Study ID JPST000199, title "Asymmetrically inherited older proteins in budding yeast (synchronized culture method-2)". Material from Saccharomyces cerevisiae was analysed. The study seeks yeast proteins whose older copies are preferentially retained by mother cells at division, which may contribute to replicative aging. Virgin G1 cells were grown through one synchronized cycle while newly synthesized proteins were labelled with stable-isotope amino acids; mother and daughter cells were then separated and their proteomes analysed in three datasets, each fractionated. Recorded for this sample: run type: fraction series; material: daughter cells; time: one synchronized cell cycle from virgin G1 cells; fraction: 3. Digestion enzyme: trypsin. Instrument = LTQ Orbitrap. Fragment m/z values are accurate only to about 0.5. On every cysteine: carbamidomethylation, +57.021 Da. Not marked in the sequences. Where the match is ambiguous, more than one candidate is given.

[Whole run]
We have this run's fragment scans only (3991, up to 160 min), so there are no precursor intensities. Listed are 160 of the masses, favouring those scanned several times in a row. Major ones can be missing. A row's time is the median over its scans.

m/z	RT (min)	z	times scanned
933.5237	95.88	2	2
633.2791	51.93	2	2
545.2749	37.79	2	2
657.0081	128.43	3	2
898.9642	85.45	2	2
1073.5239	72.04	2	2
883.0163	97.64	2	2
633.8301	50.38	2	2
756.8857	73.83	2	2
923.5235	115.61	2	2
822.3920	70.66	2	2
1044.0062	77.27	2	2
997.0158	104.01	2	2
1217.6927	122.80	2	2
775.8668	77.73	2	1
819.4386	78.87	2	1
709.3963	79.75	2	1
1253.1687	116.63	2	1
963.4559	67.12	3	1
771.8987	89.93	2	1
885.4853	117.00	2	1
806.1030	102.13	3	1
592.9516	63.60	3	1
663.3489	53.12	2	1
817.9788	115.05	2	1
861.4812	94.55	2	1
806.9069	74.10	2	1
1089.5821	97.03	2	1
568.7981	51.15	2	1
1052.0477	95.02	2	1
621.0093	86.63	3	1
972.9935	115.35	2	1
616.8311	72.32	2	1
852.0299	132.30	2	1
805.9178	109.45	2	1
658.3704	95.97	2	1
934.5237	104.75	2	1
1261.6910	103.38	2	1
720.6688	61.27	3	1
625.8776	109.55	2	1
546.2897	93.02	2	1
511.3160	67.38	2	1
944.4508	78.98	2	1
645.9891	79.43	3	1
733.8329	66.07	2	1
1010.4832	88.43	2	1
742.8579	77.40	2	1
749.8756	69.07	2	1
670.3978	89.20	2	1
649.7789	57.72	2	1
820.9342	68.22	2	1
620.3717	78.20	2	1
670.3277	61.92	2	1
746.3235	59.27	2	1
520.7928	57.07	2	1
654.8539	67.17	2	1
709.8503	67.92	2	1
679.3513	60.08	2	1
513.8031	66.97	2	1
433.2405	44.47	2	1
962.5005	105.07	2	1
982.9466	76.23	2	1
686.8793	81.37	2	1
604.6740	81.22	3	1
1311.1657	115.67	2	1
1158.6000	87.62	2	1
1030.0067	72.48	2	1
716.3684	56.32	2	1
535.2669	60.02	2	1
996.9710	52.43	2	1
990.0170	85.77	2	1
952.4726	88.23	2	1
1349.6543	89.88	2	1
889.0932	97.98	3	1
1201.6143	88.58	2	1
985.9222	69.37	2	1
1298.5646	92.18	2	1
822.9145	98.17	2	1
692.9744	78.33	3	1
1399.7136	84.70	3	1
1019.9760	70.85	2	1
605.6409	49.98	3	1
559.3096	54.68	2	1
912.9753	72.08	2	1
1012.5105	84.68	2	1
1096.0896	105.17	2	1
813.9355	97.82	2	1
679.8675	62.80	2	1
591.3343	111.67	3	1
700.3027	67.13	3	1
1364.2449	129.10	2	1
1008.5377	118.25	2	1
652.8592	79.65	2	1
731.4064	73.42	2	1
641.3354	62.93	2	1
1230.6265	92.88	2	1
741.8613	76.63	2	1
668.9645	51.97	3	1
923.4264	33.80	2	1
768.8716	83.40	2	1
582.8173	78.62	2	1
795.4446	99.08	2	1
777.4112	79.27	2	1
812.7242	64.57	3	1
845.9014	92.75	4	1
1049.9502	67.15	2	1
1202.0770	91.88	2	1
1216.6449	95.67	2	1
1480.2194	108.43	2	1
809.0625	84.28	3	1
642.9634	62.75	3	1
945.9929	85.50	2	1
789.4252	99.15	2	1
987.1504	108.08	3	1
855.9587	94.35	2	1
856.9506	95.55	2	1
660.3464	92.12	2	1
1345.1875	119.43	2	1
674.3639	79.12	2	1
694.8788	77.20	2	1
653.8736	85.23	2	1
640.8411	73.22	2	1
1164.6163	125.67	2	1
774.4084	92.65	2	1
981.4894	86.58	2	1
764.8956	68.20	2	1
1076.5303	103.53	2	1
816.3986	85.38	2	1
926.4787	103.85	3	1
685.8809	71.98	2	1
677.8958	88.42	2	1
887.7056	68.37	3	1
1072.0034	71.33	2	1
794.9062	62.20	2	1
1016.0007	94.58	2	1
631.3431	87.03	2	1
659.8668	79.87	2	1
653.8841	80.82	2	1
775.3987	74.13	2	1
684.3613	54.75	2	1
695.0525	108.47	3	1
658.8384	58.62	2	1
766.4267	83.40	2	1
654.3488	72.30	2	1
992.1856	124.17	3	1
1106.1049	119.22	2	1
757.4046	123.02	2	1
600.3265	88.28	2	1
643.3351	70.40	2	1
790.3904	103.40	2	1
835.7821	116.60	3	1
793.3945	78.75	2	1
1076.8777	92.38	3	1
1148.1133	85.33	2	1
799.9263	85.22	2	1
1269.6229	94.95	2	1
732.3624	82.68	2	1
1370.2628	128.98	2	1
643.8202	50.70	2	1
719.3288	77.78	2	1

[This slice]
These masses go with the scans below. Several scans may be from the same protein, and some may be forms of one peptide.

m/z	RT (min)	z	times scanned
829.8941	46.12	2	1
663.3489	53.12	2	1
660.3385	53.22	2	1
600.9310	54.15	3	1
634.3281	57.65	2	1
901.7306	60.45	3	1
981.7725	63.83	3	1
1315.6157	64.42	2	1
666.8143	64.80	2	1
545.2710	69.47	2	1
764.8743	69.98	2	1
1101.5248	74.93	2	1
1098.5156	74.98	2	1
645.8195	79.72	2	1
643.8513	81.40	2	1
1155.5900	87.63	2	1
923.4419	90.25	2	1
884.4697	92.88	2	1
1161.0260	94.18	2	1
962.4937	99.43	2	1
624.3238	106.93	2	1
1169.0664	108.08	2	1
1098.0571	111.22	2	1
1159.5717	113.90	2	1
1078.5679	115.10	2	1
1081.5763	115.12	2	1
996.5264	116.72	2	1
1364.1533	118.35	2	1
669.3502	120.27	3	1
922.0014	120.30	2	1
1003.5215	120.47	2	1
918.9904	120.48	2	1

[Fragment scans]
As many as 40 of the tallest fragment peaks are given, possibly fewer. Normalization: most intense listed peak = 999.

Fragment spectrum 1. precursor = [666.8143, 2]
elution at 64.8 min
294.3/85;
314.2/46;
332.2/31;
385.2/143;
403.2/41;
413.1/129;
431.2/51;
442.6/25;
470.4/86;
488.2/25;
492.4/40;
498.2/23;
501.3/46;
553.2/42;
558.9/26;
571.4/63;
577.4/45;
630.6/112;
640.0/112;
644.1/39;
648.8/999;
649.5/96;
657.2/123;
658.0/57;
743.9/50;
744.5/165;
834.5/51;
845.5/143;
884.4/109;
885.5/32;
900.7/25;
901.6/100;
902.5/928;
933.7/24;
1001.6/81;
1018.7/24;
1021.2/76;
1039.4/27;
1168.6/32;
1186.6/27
Candidates, best first:
* ESDVGTNCGLFK(+6.02) [99%]
From: T-complex protein 1 subunit gamma (CCT3, P39077)
Marked peaks:
b3-H2O 314.2
b3 332.2
a4 403.2
b4-H2O 413.1
b4 431.2
y4 470.4
b5 488.2
y9-H2O++ 492.4
y9++ 501.3
y10++ 558.9
b6-H2O 571.4
y6 744.5
y7 845.5
y8-H2O 884.4
y8 902.5
y9 1001.6
y11-NH3 1186.6

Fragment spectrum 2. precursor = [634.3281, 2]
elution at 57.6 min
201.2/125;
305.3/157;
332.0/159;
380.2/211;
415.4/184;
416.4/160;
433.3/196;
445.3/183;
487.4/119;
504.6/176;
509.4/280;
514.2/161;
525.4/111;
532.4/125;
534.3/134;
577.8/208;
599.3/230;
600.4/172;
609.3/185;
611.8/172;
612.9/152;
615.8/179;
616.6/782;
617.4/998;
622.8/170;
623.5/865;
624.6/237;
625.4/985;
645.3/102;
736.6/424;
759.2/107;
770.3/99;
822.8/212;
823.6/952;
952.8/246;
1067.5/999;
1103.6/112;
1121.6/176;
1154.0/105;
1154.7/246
Candidates, best first:
* ISDESINENLK(+6.02) [99%]
From: Myosin-3 (MYO3, P36006)
Marked peaks:
b2 201.2
y3 380.2
b4 445.3
y4 509.4
y9-H2O++ 525.4
b5 532.4
y9++ 534.3
y10++ 577.8
a6 617.4
y5 623.5
y5 iso1 624.6
parent-H2O++ 625.4
b6 645.3
y6 736.6
y7 823.6
y9 1067.5
y10 1154.7

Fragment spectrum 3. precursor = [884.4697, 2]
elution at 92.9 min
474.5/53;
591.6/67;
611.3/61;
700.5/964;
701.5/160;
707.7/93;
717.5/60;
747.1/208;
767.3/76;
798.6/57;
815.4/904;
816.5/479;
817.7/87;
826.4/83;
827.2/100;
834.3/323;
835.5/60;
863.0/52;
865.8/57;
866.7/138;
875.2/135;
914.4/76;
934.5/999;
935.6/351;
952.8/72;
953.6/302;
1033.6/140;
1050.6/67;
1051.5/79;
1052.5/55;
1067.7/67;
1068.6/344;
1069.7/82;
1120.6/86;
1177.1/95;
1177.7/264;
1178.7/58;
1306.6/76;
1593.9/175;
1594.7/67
Candidates, best first:
* RSDLTGANSIYSVEKK [90%]
From: Ubiquitin carboxyl-terminal hydrolase 6 (UBP6, P43593)
Marked peaks:
b8-NH3 798.6
b8 815.4
b8 iso1 816.5
y7 866.7
parent-H2O++ 875.2
y8 953.6
y9-NH3 1050.6
y9 1067.7
y10-H2O 1120.6
y11-H2O 1177.7
y15-H2O or a15 1593.9

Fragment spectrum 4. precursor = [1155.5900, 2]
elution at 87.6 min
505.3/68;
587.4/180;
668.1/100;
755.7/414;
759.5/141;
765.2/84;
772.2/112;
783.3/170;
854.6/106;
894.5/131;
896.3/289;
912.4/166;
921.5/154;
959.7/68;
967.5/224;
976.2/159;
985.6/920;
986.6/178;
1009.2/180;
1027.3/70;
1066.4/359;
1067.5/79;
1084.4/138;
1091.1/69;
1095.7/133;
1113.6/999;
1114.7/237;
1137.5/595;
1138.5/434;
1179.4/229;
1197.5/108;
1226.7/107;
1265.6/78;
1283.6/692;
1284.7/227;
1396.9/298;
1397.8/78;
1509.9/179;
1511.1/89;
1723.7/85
Candidates, best first:
* ETEYYDILGIKPEATPTEIK [99%]
From: Protein CAJ1 (CAJ1, P39101)
Marked peaks:
b4-H2O 505.3
y5 587.4
b5-H2O 668.1
y14++ 755.7
y7 759.5
b6-H2O 783.3
y16++ 894.5
b7-H2O 896.3
y17++ 976.2
y9 985.6
y9 iso1 986.6
b8 1027.3
b9-H2O 1066.4
b9-H2O iso1 1067.5
b9 1084.4
y19++ 1091.1
y10-H2O 1095.7
y10 1113.6
y10 iso1 1114.7
b10-H2O 1179.4
b10 1197.5
y11 1226.7
y12-H2O 1265.6
y12 1283.6
y12 iso1 1284.7
y13 1396.9
y13 iso1 1397.8
y14 1509.9
y14 iso1 1511.1
b15 1723.7

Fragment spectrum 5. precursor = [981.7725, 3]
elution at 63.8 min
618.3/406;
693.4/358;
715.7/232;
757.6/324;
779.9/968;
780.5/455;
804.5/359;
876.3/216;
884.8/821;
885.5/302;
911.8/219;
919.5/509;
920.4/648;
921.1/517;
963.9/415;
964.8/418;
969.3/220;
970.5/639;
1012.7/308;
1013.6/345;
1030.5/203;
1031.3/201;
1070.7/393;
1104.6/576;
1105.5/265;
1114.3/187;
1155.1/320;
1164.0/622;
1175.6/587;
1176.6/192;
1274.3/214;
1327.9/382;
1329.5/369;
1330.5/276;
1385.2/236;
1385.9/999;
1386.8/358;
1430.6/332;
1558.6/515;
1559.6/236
Candidates, best first:
* KHMQDEQDSSENEPIANADSVTNIDR [90%]
From: Nucleoporin NUP145 (NUP145, P49687)
Marked peaks:
y5 618.3
y13++ 693.4
b12++ 715.7
b13++ 779.9
y7 804.5
b15-H2O++ or b15-NH3++ 876.3
b15++ 884.8
b16-H2O++ or b16-NH3++ 911.8
y8 919.5
b16++ 920.4
b19++ 1070.7
y10 1104.6
y10 iso1 1105.5
b20++ 1114.3
y11 1175.6
y11 iso1 1176.6
y23++ 1274.3
b24++ 1327.9
b25++ 1385.2
b13 1558.6
b13 iso1 1559.6

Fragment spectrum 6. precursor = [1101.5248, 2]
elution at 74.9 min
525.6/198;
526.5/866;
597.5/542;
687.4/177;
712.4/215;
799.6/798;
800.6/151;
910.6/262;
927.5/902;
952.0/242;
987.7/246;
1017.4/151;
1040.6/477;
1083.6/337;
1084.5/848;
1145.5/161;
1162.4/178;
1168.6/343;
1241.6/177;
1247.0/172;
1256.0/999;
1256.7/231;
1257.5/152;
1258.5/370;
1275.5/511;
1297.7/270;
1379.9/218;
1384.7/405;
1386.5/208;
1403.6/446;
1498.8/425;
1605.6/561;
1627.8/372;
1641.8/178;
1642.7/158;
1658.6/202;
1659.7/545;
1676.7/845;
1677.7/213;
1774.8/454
Candidates, best first:
* NNAQFENSEQIQSDAPYLK(+6.02) [99%]
From: Uncharacterized protein YGL082W (YGL082W, P53155)
Marked peaks:
y4 526.5
y5 597.5
y6 712.4
y7 799.6
y7 iso1 800.6
y8-NH3 910.6
y8 927.5
y16++ 952.0
y17++ 987.7
b9-NH3 1017.4
y9 1040.6
b10-NH3 1145.5
b10 1162.4
y10 1168.6
b11-NH3 1258.5
b11 1275.5
y11 1297.7
y12 1384.7
b12-NH3 1386.5
b12 1403.6
y13 1498.8
b14 1605.6
y14 1627.8
b15-H2O 1658.6
b15-NH3 1659.7
b15 1676.7
b15 iso1 1677.7
y15 1774.8

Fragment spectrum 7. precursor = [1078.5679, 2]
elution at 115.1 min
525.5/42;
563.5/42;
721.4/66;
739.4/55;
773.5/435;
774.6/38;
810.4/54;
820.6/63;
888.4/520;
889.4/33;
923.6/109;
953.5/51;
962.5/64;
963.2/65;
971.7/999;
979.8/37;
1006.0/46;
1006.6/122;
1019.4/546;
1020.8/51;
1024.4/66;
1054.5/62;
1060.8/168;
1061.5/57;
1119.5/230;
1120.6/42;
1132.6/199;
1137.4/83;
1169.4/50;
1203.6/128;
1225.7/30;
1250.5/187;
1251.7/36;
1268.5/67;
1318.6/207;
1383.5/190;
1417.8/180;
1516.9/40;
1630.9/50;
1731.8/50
Candidates, best first:
* TIPITNVVDAIMDPLNSSQK [99%]
From: Protein SLY1 (SLY1, P22213)
Marked peaks:
b7-H2O 721.4
b7 739.4
y7 773.5
y7 iso1 774.6
a8 810.4
b8-H2O 820.6
y8 888.4
y8 iso1 889.4
b9 953.5
y18-H2O++ 962.5
y18++ 971.7
b10-H2O 1006.6
y9 1019.4
b10 1024.4
b11-H2O 1119.5
y10 1132.6
b11 1137.4
y11 1203.6
b12-H2O 1250.5
b12 1268.5
y12 1318.6
b13 1383.5
y13 1417.8
y14 1516.9
y15 1630.9
y16 1731.8

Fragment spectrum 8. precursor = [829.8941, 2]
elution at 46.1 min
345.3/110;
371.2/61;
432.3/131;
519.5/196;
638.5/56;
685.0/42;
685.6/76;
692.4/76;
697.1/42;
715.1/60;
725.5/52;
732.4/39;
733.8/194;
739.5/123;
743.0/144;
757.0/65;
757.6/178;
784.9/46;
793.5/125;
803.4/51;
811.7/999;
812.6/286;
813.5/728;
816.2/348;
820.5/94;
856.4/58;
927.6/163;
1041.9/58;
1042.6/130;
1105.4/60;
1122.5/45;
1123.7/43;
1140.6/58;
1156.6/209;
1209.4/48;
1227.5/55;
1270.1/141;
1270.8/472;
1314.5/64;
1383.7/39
Candidates, best first:
* SSTINNDSDSLSSPTK(+6.02) [99%]
From: Protein SSD1 (SSD1, P24276)
Marked peaks:
b4-H2O 371.2
y6 638.5
y13++ 692.4
y7 725.5
b7 732.4
y14++ 743.0
y9 927.6
y10 1042.6
y11 1156.6
y12 1270.8
y13 1383.7

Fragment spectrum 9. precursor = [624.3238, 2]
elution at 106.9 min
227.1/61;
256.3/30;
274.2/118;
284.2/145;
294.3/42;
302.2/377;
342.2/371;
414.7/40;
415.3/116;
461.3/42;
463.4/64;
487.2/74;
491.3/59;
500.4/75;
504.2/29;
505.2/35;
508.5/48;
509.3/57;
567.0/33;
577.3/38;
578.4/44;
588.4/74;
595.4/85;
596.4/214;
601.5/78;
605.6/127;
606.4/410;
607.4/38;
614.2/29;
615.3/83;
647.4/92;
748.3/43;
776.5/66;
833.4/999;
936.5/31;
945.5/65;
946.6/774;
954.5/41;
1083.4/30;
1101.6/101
Candidates, best first:
* DWIGEFSLFK(+6.02) [99%]
From: Protein CAJ1 (CAJ1, P39101)
Marked peaks:
a2 274.2
b2-H2O 284.2
b2 302.2
b3 415.3
y4 500.4
y9++ 567.0
parent-H2O++ 615.3
y5 647.4
b6 748.3
y6 776.5
y7 833.4
y8 946.6

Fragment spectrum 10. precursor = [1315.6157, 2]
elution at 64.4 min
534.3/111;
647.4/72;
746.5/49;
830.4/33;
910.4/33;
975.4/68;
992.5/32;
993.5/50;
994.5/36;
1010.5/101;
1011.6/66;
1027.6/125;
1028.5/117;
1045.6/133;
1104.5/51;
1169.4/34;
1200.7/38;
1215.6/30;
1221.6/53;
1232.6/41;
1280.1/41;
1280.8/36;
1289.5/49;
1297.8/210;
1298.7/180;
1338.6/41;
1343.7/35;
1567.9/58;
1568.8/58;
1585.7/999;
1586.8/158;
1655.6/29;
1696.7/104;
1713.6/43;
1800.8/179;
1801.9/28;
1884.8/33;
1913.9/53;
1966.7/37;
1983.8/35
Candidates, best first:
* TSNVNSNLSQPQQQENDVIGNDTK [90%]
From: Chromatin structure-remodeling complex subunit RSC4 (RSC4, Q02206)
Marked peaks:
y5 534.3
y6 647.4
y7 746.5
b8 830.4
y9 975.4
b10-H2O 1027.6
b10 1045.6
y10 1104.5
y11-NH3 1215.6
y22++ 1221.6
y11 1232.6
y12-NH3 1343.7
y14-H2O 1567.9
y14 1585.7
y14 iso1 1586.8
b15 1655.6
y15-NH3 1696.7
y15 1713.6
y16 1800.8
y16 iso1 1801.9
b17 1884.8
y17 1913.9
b18-NH3 1966.7
b18 1983.8

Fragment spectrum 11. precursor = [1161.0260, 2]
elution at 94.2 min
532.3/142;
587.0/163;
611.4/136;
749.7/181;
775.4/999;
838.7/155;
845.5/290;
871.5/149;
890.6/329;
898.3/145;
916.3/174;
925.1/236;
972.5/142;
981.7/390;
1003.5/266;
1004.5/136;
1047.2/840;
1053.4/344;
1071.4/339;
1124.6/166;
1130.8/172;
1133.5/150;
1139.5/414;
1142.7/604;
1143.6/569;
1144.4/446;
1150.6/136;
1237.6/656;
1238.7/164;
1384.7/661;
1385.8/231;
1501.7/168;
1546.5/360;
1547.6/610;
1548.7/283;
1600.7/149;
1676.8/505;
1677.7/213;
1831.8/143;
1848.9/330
Candidates, best first:
* VEMIGDEYFSFLDNCKEPK [99%]
From: T-complex protein 1 subunit gamma (CCT3, P39077)
Marked peaks:
y6 775.4
y7 890.6
y15++ 925.1
y16-H2O++ 972.5
y16++ 981.7
y8 1003.5
y8 iso1 1004.5
y17++ 1047.2
y9-NH3 1133.5
y9 1150.6
y10 1237.6
y10 iso1 1238.7
y11 1384.7
y11 iso1 1385.8
y12 1547.6
y12 iso1 1548.7
y13 1676.8
y13 iso1 1677.7
y15-NH3 1831.8
y15 1848.9

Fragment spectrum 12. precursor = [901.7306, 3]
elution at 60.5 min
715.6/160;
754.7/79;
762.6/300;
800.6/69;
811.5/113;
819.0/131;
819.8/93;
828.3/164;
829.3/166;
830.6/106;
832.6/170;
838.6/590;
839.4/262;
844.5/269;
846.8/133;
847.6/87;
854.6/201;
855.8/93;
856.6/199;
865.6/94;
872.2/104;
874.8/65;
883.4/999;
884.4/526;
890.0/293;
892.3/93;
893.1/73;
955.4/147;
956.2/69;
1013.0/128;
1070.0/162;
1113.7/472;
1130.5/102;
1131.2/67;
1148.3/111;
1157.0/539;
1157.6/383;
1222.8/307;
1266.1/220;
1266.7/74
Candidates, best first:
* TASMSSNDTTAINDYDTTNDKNPAR [90%]
From: Serine/threonine-protein kinase TDA1 (TDA1, Q03533)
Marked peaks:
y13++ 762.6
y14++ 819.0
b16++ or y23+++ 844.5
y15++ 854.6
y17++ 955.4
y18++ 1013.0
y19++ 1070.0
y20++ 1113.7
y21++ 1157.0
y22++ 1222.8
y23++ 1266.1

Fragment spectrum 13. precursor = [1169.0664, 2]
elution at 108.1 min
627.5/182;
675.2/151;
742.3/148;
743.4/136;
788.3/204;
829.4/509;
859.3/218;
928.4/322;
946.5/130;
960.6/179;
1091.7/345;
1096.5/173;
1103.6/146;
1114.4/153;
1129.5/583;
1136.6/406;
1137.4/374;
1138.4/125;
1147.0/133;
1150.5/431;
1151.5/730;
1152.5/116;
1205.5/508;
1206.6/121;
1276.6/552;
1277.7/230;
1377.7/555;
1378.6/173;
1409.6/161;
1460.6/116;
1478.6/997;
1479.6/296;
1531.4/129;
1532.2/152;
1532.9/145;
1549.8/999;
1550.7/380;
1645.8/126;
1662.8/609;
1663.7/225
Candidates, best first:
* AFIDEVIATTANYVSDEDHVK [99%]
From: E3 ubiquitin-protein ligase HUL5 (HUL5, P53119)
Marked peaks:
y5 627.5
b6 675.2
y6 742.3
b7 788.3
y7 829.4
b8 859.3
y8 928.4
b9 960.6
y9 1091.7
b11-H2O 1114.4
y10 1205.5
y10 iso1 1206.6
y11 1276.6
y11 iso1 1277.7
y12 1377.7
y12 iso1 1378.6
b13 1409.6
y13-H2O 1460.6
y13 1478.6
y13 iso1 1479.6
y14 1549.8
y14 iso1 1550.7
y15-NH3 1645.8
y15 1662.8
y15 iso1 1663.7

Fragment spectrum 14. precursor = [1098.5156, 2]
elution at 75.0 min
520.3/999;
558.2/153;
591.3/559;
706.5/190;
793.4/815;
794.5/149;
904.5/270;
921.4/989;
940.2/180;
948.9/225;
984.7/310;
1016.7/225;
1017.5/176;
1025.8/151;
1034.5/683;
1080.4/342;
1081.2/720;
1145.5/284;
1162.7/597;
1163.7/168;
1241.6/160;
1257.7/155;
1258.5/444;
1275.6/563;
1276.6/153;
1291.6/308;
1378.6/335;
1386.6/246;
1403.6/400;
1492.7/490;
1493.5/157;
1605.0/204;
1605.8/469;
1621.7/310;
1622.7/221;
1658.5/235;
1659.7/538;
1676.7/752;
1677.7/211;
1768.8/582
Relative to scan 6, this peptide measures about 6.02 Da lighter. The peaks in common include scan 6's b11, b12, b14 and b15. Shifted by that mass: that scan's y4 to 520.3, y5 to 591.3, y6 to 706.5, y7 to 793.4, y8 to 921.4.
Candidates, best first:
* NNAQFENSEQIQSDAPYLK [99%]
From: Uncharacterized protein YGL082W (YGL082W, P53155)
Marked peaks:
y4 520.3
b5-NH3 558.2
y5 591.3
y6 706.5
y7 793.4
y7 iso1 794.5
y8-NH3 904.5
y8 921.4
y16-H2O++ 940.2
y16++ 948.9
y17++ 984.7
y9 or b9 1034.5
b10-NH3 1145.5
y10 1162.7
y10 iso1 1163.7
b11-H2O 1257.7
b11 1275.6
b11 iso1 1276.6
y11 1291.6
y12 1378.6
b12-NH3 1386.6
b12 1403.6
y13 1492.7
y13 iso1 1493.5
b14 1605.8
y14 1621.7
y14 iso1 1622.7
b15-NH3 1659.7
b15 1676.7
b15 iso1 1677.7
y15 1768.8

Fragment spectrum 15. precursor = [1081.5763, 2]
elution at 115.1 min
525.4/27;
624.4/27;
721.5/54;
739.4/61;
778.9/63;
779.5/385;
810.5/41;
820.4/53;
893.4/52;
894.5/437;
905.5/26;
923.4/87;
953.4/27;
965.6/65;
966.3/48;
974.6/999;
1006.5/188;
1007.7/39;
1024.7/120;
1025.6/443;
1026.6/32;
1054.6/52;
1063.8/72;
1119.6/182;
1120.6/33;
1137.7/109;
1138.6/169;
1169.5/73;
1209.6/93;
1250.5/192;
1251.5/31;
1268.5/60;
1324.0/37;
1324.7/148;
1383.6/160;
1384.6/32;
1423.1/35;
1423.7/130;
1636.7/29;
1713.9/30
Against scan 7, this peptide measures about 6.02 Da heavier. Shared peaks include that scan's b7, b9, b10, b11, b12 and b13. Shifted by that mass: that scan's y7 to 779.5, y8 to 894.5, y9 to 1025.6, y10 to 1138.6, y11 to 1209.6.
Candidates, best first:
* TIPITNVVDAIMDPLNSSQK(+6.02) [90%]
From: Protein SLY1 (SLY1, P22213)
Marked peaks:
b7-H2O 721.5
b7 739.4
y7 779.5
a8 810.5
b8-H2O 820.4
y8 894.5
b9 953.4
y18-H2O++ 965.6
y18++ 974.6
b10-H2O 1006.5
b10 1024.7
y9 1025.6
y9 iso1 1026.6
b11-H2O 1119.6
b11 1137.7
y10 1138.6
y11 1209.6
b12-H2O 1250.5
b12 1268.5
y12 1324.7
b13 1383.6
b13 iso1 1384.6
y13 1423.7
y15 1636.7

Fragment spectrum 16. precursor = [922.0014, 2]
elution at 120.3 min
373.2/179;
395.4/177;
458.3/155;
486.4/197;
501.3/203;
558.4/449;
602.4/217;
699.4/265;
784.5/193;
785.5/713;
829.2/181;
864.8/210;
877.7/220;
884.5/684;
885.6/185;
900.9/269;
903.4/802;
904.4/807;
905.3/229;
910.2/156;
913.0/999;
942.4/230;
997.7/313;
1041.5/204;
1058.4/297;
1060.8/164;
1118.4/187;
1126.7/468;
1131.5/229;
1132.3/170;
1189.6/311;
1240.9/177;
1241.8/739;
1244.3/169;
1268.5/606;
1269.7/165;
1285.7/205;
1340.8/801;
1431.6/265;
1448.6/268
Candidates, best first:
* QFNIVDEIVNIYELK(+6.02) [99%]
From: Peroxisomal membrane protein import receptor PEX19 (PEX19, Q07418)
Marked peaks:
b3-NH3 373.2
y3 395.4
b4-NH3 486.4
y4 558.4
b5 602.4
b6-H2O 699.4
y13++ 784.5
y6 785.5
y7 884.5
y7 iso1 885.6
parent-H2O++ 913.0
b8-NH3 942.4
y8 997.7
b9-NH3 1041.5
y9 1126.7
y10 1241.8
b11 1285.7
y11 1340.8

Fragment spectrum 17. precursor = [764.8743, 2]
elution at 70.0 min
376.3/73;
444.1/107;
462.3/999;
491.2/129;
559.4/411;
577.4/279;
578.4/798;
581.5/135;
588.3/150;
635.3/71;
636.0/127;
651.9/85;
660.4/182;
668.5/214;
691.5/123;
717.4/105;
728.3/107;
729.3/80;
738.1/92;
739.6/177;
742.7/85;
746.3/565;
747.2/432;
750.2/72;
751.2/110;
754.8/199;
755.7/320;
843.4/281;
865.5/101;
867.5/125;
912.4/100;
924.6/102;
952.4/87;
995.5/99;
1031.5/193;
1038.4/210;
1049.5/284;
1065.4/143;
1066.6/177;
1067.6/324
Candidates, best first:
* EEFQQQASLPSMK(+6.02) [90%]
From: Trehalose synthase complex regulatory subunit TPS3 (TPS3, P38426)
Marked peaks:
y5 581.5
y11++ 636.0
y6 668.5
y7 739.6
parent-H2O++ 755.7
b7-H2O 843.4
y8 867.5
y9 995.5

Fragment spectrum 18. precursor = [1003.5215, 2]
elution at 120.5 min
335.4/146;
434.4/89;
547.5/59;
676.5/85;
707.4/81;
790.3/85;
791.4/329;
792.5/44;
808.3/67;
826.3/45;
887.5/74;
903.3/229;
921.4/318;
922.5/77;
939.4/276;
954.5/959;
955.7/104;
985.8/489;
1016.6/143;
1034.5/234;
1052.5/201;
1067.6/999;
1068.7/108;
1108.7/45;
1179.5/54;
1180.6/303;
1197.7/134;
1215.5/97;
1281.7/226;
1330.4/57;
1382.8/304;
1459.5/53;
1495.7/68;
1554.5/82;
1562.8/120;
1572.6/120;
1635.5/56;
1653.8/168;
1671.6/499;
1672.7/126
Candidates, best first:
* FSEFLTTLLYDEIVSTK [99%]
From: Malate synthase 1 (MLS1, P30952)
Marked peaks:
y3 335.4
y4 434.4
y5 547.5
y6 676.5
b6-H2O 707.4
y7 791.4
y7 iso1 792.5
b7-H2O 808.3
b7 826.3
b8-H2O 921.4
b8-H2O iso1 922.5
b8 939.4
y8 954.5
y8 iso1 955.7
b9-H2O 1034.5
b9 1052.5
y9 1067.6
y9 iso1 1068.7
y10 1180.6
b10-H2O 1197.7
b10 1215.5
y11 1281.7
y12 1382.8
b12 1459.5
y13 1495.7
b13 1572.6
b14-H2O 1653.8
b14 1671.6
b14 iso1 1672.7

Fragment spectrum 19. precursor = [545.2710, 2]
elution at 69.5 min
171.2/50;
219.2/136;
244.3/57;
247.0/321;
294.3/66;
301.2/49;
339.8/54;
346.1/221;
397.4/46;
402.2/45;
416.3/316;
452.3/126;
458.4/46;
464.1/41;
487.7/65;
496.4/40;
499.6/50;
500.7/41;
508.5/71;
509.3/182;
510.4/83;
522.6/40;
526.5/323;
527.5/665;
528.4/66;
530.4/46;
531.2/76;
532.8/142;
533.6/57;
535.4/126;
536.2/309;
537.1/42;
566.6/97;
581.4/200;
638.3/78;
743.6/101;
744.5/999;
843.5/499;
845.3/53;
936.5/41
Candidates, best first:
* DMVYESALR(+6.02) [99%]
From: Phosphatidyl-N-methylethanolamine N-methyltransferase (OPI3, P05375)
Marked peaks:
a2 219.2
b2 247.0
y2 294.3
b3 346.1
y4 452.3
y8++ 487.7
b4 509.3
b4 iso1 510.4
parent-H2O++ 536.2
y5 581.4
b5 638.3
y6 744.5
y7 843.5

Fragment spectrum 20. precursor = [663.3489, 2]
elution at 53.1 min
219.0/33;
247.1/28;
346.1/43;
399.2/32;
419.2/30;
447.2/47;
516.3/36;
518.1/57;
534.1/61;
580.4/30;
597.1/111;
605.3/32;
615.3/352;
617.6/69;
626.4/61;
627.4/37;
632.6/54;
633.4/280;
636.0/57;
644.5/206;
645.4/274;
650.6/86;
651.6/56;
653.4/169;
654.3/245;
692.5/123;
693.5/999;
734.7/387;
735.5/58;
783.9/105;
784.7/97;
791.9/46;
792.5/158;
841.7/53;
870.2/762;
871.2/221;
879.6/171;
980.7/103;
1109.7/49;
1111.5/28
Candidates, best first:
* TDETSVPLTSAAK(+6.02) [90%]
From: Nucleolar protein 12 (NOP12, Q08208)
Marked peaks:
b3 346.1
a4 419.2
b4 447.2
b5-H2O 516.3
b5 534.1
a6 605.3
b6-H2O 615.3
b6 633.4
parent-H2O++ 654.3
y7 693.5
y8 792.5
y9 879.6
y10 980.7
y11 1109.7

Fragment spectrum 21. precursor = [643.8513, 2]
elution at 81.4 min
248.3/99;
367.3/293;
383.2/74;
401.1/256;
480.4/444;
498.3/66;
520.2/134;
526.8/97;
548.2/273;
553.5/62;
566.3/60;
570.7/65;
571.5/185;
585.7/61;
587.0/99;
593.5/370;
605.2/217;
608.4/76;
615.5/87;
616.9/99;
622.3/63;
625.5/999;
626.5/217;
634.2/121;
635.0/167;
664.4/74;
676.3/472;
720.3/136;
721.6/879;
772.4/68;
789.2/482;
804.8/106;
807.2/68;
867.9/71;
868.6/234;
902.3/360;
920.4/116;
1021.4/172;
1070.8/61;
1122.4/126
Candidates, best first:
* ESSDFGAIILTK(+6.02) [99%]
From: Signal recognition particle subunit SRP54 (SRP54, P20424)
Marked peaks:
y3 367.3
b4-H2O 401.1
y4 480.4
b5-H2O 548.2
b5 566.3
y5 593.5
b6-H2O 605.2
parent-H2O++ 635.0
y6 664.4
b7-H2O 676.3
y7 721.6
y8 868.6
b9 920.4
y10 1070.8

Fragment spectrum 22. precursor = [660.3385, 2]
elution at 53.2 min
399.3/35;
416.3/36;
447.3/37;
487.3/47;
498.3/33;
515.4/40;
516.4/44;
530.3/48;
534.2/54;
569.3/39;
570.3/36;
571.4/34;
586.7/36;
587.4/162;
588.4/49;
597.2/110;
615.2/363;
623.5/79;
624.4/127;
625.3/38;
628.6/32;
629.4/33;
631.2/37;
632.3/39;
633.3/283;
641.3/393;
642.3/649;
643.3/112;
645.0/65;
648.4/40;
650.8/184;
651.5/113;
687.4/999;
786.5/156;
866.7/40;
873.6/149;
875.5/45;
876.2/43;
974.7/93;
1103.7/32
Compared with scan 20, this peptide measures about 6.02 Da lighter. The peaks in common include scan 20's b4, b5 and b6. Shifted by that mass: scan 20's y7 to 687.4, y8 to 786.5, y9 to 873.6, y10 to 974.7, y11 to 1103.7.
Candidates, best first:
* TDETSVPLTSAAK [90%]
From: Nucleolar protein 12 (NOP12, Q08208)
Marked peaks:
b4 447.3
b5-H2O 516.4
b5 534.2
b6 633.3
parent-H2O++ 651.5
y7 687.4
y8 786.5
y9 873.6
y10 974.7
y11 1103.7

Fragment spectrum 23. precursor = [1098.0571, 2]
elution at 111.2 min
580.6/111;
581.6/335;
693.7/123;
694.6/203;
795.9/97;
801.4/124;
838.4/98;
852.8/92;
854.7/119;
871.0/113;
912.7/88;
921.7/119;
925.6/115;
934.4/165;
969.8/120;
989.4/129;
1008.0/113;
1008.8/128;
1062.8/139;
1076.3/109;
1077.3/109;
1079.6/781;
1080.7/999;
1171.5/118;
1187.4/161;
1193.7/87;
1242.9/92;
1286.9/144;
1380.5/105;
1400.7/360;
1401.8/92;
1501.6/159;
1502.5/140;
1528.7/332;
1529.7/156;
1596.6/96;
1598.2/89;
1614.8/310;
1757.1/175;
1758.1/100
Candidates, best first:
* YFQDIQNDYSNIISTVLR(+6.02) [99%]
From: Cytoplasmic tRNA 2-thiolation protein 2 (NCS2, P53923)
Marked peaks:
y5 581.6
y6 694.6
y8 921.7
y9 1008.8
b9 1187.4
y11 1286.9
y12 1400.7
y12 iso1 1401.8
b12 1501.6
b12 iso1 1502.5
y13 1528.7
y13 iso1 1529.7
b13 1614.8
y15 1757.1
y15 iso1 1758.1

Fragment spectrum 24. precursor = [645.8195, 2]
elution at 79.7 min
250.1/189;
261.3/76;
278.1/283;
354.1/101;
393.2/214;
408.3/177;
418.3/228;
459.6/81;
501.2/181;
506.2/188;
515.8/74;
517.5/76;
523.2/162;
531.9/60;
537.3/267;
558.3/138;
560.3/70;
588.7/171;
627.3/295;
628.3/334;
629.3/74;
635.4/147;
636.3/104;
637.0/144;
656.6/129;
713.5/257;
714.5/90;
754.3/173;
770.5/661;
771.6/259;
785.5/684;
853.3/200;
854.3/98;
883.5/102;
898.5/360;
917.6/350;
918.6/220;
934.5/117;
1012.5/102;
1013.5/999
Candidates, best first:
* NYDIELENFK(+6.02) [99%]
From: Alpha-1,2-mannosyltransferase MNN2 (MNN2, P38069)
Marked peaks:
a2 250.1
b2-NH3 261.3
b2 278.1
b3 or y6++ 393.2
b4 506.2
y9++ 588.7
parent-H2O++ 637.0
y6 785.5
y7 898.5
y8 1013.5

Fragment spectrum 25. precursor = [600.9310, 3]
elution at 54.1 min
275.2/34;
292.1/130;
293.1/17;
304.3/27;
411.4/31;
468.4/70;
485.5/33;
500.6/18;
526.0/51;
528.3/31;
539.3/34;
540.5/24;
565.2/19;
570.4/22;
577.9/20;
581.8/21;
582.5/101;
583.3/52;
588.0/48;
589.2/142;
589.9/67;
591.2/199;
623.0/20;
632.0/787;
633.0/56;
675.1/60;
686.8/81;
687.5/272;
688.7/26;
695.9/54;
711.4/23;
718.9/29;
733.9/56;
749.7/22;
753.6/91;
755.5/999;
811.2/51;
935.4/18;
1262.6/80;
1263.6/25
Candidates, best first:
* YELIAEESEDDSESGK [85%]
From: DNA-directed RNA polymerase II subunit RPB2 (RPB2, P08518)
Marked peaks:
b2-H2O 275.2
b8 935.4

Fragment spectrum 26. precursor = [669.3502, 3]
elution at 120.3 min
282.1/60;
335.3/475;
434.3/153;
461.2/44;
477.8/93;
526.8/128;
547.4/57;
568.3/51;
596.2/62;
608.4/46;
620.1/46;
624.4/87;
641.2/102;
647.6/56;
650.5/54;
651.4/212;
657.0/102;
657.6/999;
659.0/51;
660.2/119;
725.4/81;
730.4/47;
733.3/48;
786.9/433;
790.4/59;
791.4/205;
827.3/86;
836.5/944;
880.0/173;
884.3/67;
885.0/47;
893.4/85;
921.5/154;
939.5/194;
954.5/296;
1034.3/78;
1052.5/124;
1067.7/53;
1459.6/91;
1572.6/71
The same neutral mass as scan 18, in a different charge state and at about the same time. Recurring here: that scan's b12, b13, y3, y4, y5, y7, y8 and y9.
Candidates, best first:
* FSEFLTTLLYDEIVSTK [99%]
From: Malate synthase 1 (MLS1, P30952)
Marked peaks:
y3 335.3
y4 434.3
b8-H2O++ 461.2
y8++ 477.8
b9++ 526.8
y5 547.4
b10++ 608.4
b5 624.4
y11++ 641.2
b11-H2O++ 657.0
b6 725.4
b12++ 730.4
b13++ 786.9
y7 791.4
b14++ 836.5
b15++ 880.0
b8 939.5
y8 954.5
b9 1052.5
y9 1067.7
b12 1459.6
b13 1572.6

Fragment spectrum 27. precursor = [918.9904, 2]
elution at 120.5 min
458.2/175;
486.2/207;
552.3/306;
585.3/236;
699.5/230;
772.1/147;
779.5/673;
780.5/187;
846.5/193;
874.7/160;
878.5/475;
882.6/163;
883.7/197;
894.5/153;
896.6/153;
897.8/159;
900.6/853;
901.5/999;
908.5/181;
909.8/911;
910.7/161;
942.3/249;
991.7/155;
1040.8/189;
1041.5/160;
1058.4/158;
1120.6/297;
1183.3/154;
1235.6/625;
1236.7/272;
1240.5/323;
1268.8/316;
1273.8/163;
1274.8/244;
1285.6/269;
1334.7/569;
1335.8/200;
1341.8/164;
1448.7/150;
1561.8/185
Against scan 16, the neutral mass is about 6.02 Da lighter. Shared peaks include that scan's b11. Shifted by that mass: scan 16's y4 to 552.3, y6 to 779.5, y7 to 878.5, y8 to 991.7, y9 to 1120.6.
Candidates, best first:
* QFNIVDEIVNIYELK [99%]
From: Peroxisomal membrane protein import receptor PEX19 (PEX19, Q07418)
Marked peaks:
b4-NH3 486.2
y4 552.3
b5-NH3 585.3
b6-H2O 699.5
y6 779.5
y6 iso1 780.5
b7 846.5
y7 878.5
parent-H2O++ 909.8
y8 991.7
b9-NH3 1041.5
y9 1120.6
y10 1235.6
y10 iso1 1236.7
b11 1285.6
y11 1334.7
y11 iso1 1335.8
b12 1448.7
y13 1561.8

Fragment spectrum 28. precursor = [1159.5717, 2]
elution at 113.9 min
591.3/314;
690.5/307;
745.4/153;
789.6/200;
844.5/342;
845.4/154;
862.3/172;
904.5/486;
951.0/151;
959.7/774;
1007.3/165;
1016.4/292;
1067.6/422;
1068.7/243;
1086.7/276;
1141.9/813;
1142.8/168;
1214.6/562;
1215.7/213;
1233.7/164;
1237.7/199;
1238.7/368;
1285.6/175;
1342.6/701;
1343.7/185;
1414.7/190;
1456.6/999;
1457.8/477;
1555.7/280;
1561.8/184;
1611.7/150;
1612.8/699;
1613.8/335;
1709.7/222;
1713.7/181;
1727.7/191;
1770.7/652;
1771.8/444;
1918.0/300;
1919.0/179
Candidates, best first:
* MGVIFGTGVNGAFYDVVSDIEK [99%]
From: Hexokinase-1 (HXK1, P04806)
Marked peaks:
y5 591.3
y6 690.5
b8-H2O 745.4
y7 789.6
b9-H2O 844.5
b9-H2O iso1 845.4
b9 862.3
y8 904.5
y18++ 959.7
b11-NH3 or y19++ 1016.4
y9 1067.6
y9 iso1 1068.7
y10 1214.6
y10 iso1 1215.7
b13-H2O 1233.7
y11 1285.6
y12 1342.6
y12 iso1 1343.7
b14 1414.7
y13 1456.6
y13 iso1 1457.8
y14 1555.7
b16-NH3 1611.7
y15 1612.8
y15 iso1 1613.8
y16 1713.7
y17 1770.7
y17 iso1 1771.8
y18 1918.0
y18 iso1 1919.0

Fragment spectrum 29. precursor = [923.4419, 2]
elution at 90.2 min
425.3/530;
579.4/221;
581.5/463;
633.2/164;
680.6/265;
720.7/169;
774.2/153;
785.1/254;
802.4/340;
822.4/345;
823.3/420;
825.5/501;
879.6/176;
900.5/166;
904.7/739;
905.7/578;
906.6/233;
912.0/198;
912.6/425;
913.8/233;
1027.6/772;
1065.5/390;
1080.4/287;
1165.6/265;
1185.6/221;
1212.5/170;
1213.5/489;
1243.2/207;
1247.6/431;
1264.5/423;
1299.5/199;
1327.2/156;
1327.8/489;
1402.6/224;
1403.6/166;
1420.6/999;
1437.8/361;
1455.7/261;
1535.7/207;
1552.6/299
Candidates, best first:
* YNIQNWDSPEALDFK(+6.02) [99%]
From: Nicotinamide riboside kinase (NRK1, P53915)
Marked peaks:
y13++ 785.1
b6-NH3 802.4
y7 825.5
y8 912.6
y8 iso1 913.8
y9 1027.6
y10 1213.5
b10 1247.6
y11 1327.8
y12 1455.7

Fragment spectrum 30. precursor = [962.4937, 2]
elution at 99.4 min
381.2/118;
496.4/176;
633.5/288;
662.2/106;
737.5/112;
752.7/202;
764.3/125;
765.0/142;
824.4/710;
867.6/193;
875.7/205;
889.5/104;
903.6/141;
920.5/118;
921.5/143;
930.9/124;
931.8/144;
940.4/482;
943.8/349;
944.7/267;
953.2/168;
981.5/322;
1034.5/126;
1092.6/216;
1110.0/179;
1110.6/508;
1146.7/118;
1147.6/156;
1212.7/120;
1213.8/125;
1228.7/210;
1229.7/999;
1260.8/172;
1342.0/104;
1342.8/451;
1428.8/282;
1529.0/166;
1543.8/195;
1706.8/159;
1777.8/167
Candidates, best first:
* EDLHSLVNIANENVASAK [90%]
From: Large ribosomal subunit protein mL57 (MRPL15, P36523)
Marked peaks:
y9 903.6
parent-H2O++ 953.2
b10 1092.6
y12-NH3 1212.7
y12 1229.7
y13 1342.8
b16 1706.8
b17 1777.8

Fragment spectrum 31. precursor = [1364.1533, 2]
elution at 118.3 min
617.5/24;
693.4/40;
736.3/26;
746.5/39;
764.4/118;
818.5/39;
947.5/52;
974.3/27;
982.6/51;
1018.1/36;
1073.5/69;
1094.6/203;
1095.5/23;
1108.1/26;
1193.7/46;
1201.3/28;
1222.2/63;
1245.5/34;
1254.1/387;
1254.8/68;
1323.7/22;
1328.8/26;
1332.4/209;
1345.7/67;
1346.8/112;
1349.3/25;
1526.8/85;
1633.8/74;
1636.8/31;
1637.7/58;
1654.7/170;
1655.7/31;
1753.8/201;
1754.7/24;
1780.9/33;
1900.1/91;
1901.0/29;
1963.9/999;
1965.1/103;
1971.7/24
Candidates, best first:
* GYPEVFAPIVQM(+15.99)WVFEEEINGEK [70%]
* GYPEVFAPIVQMW(+15.99)VFEEEINGEK [15%]
These differ only in where the modification sits.
From: Glycerol-3-phosphate dehydrogenase [NAD(+)] 1 (GPD1, Q00055)
Marked peaks, assuming the first:
b6 693.4
a7 736.3
b7-H2O 746.5
b7 764.4
y7 818.5
y8 947.5
y16++ 982.6
y17++ 1018.1
b10 1073.5
y9 1094.6
y9 iso1 1095.5
y10 1193.7
y21++ 1254.1
y12 1526.8
b14 1633.8
y13-H2O 1636.8
y13-NH3 1637.7
y13 1654.7
y13 iso1 1655.7
y14 1753.8
y14 iso1 1754.7
b15 1780.9
y16 1963.9

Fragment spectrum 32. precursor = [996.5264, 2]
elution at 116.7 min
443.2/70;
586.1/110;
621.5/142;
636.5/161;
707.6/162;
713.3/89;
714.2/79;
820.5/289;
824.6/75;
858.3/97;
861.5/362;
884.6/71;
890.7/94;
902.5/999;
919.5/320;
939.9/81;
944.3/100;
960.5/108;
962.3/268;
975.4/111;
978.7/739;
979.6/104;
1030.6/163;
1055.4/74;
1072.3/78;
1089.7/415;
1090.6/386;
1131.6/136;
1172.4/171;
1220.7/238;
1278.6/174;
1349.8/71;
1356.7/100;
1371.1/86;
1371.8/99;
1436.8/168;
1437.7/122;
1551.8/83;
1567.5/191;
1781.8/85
Candidates, best first:
* LPTEDSEMGLVLASALFAK [99%]
From: NADH-cytochrome b5 reductase 2 (MCR1, P36060)
Marked peaks:
y6 636.5
y7 707.6
y8 820.5
y9-NH3 902.5
y9 919.5
y18++ 939.9
b9 960.5
b10-H2O 1055.4
y11 1089.7
y12 1220.7
y13 1349.8
b13 1356.7
y14 1436.8
y14 iso1 1437.7
y15 1551.8
y17 1781.8

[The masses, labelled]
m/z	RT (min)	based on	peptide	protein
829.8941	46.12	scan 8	SSTINNDSDSLSSPTK(+6.02)	SSD1
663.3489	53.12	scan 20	TDETSVPLTSAAK(+6.02)	NOP12
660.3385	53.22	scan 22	TDETSVPLTSAAK	NOP12
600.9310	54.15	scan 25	YELIAEESEDDSESGK	RPB2
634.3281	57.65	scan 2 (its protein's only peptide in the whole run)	ISDESINENLK(+6.02)	MYO3 (rests on one peptide)
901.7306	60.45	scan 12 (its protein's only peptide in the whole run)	TASMSSNDTTAINDYDTTNDKNPAR	TDA1 (rests on one peptide)
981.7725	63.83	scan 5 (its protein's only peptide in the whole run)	KHMQDEQDSSENEPIANADSVTNIDR	NUP145 (rests on one peptide)
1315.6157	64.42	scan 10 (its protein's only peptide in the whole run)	TSNVNSNLSQPQQQENDVIGNDTK	RSC4 (rests on one peptide)
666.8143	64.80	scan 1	ESDVGTNCGLFK(+6.02)	CCT3
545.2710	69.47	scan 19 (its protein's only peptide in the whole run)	DMVYESALR(+6.02)	OPI3 (rests on one peptide)
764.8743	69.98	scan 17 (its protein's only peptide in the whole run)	EEFQQQASLPSMK(+6.02)	TPS3 (rests on one peptide)
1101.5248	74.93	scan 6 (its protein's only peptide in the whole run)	NNAQFENSEQIQSDAPYLK(+6.02)	YGL082W (rests on one peptide)
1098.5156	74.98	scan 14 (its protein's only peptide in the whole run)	NNAQFENSEQIQSDAPYLK	YGL082W (rests on one peptide)
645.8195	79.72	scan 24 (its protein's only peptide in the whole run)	NYDIELENFK(+6.02)	MNN2 (rests on one peptide)
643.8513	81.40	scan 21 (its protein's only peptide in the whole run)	ESSDFGAIILTK(+6.02)	SRP54 (rests on one peptide)
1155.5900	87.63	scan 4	ETEYYDILGIKPEATPTEIK	CAJ1
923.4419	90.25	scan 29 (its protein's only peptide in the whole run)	YNIQNWDSPEALDFK(+6.02)	NRK1 (rests on one peptide)
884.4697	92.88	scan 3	RSDLTGANSIYSVEKK	UBP6
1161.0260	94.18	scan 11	VEMIGDEYFSFLDNCKEPK	CCT3
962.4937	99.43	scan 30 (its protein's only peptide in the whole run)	EDLHSLVNIANENVASAK	MRPL15 (rests on one peptide)
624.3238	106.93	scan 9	DWIGEFSLFK(+6.02)	CAJ1
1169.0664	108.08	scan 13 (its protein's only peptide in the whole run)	AFIDEVIATTANYVSDEDHVK	HUL5 (rests on one peptide)
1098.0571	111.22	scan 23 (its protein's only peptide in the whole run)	YFQDIQNDYSNIISTVLR(+6.02)	NCS2 (rests on one peptide)
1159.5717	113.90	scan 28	MGVIFGTGVNGAFYDVVSDIEK	HXK1
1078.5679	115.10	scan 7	TIPITNVVDAIMDPLNSSQK	SLY1
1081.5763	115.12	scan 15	TIPITNVVDAIMDPLNSSQK(+6.02)	SLY1
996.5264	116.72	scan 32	LPTEDSEMGLVLASALFAK	MCR1
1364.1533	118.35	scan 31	GYPEVFAPIVQM(+15.99)WVFEEEINGEK (site uncertain)	GPD1
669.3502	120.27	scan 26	FSEFLTTLLYDEIVSTK	MLS1
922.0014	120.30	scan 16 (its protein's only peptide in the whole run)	QFNIVDEIVNIYELK(+6.02)	PEX19 (rests on one peptide)
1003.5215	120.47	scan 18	FSEFLTTLLYDEIVSTK	MLS1
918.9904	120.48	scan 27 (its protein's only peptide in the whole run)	QFNIVDEIVNIYELK	PEX19 (rests on one peptide)

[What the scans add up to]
- Scans 1 and 11: 2 peptides of T-complex protein 1 subunit gamma (CCT3, P39077). These scans cover residues 345-375 of its 534 residues.
- Scans 4 and 9: 2 peptides of Protein CAJ1 (CAJ1, P39101). These scans cover residues 4-23 and 99-108 of its 391 residues.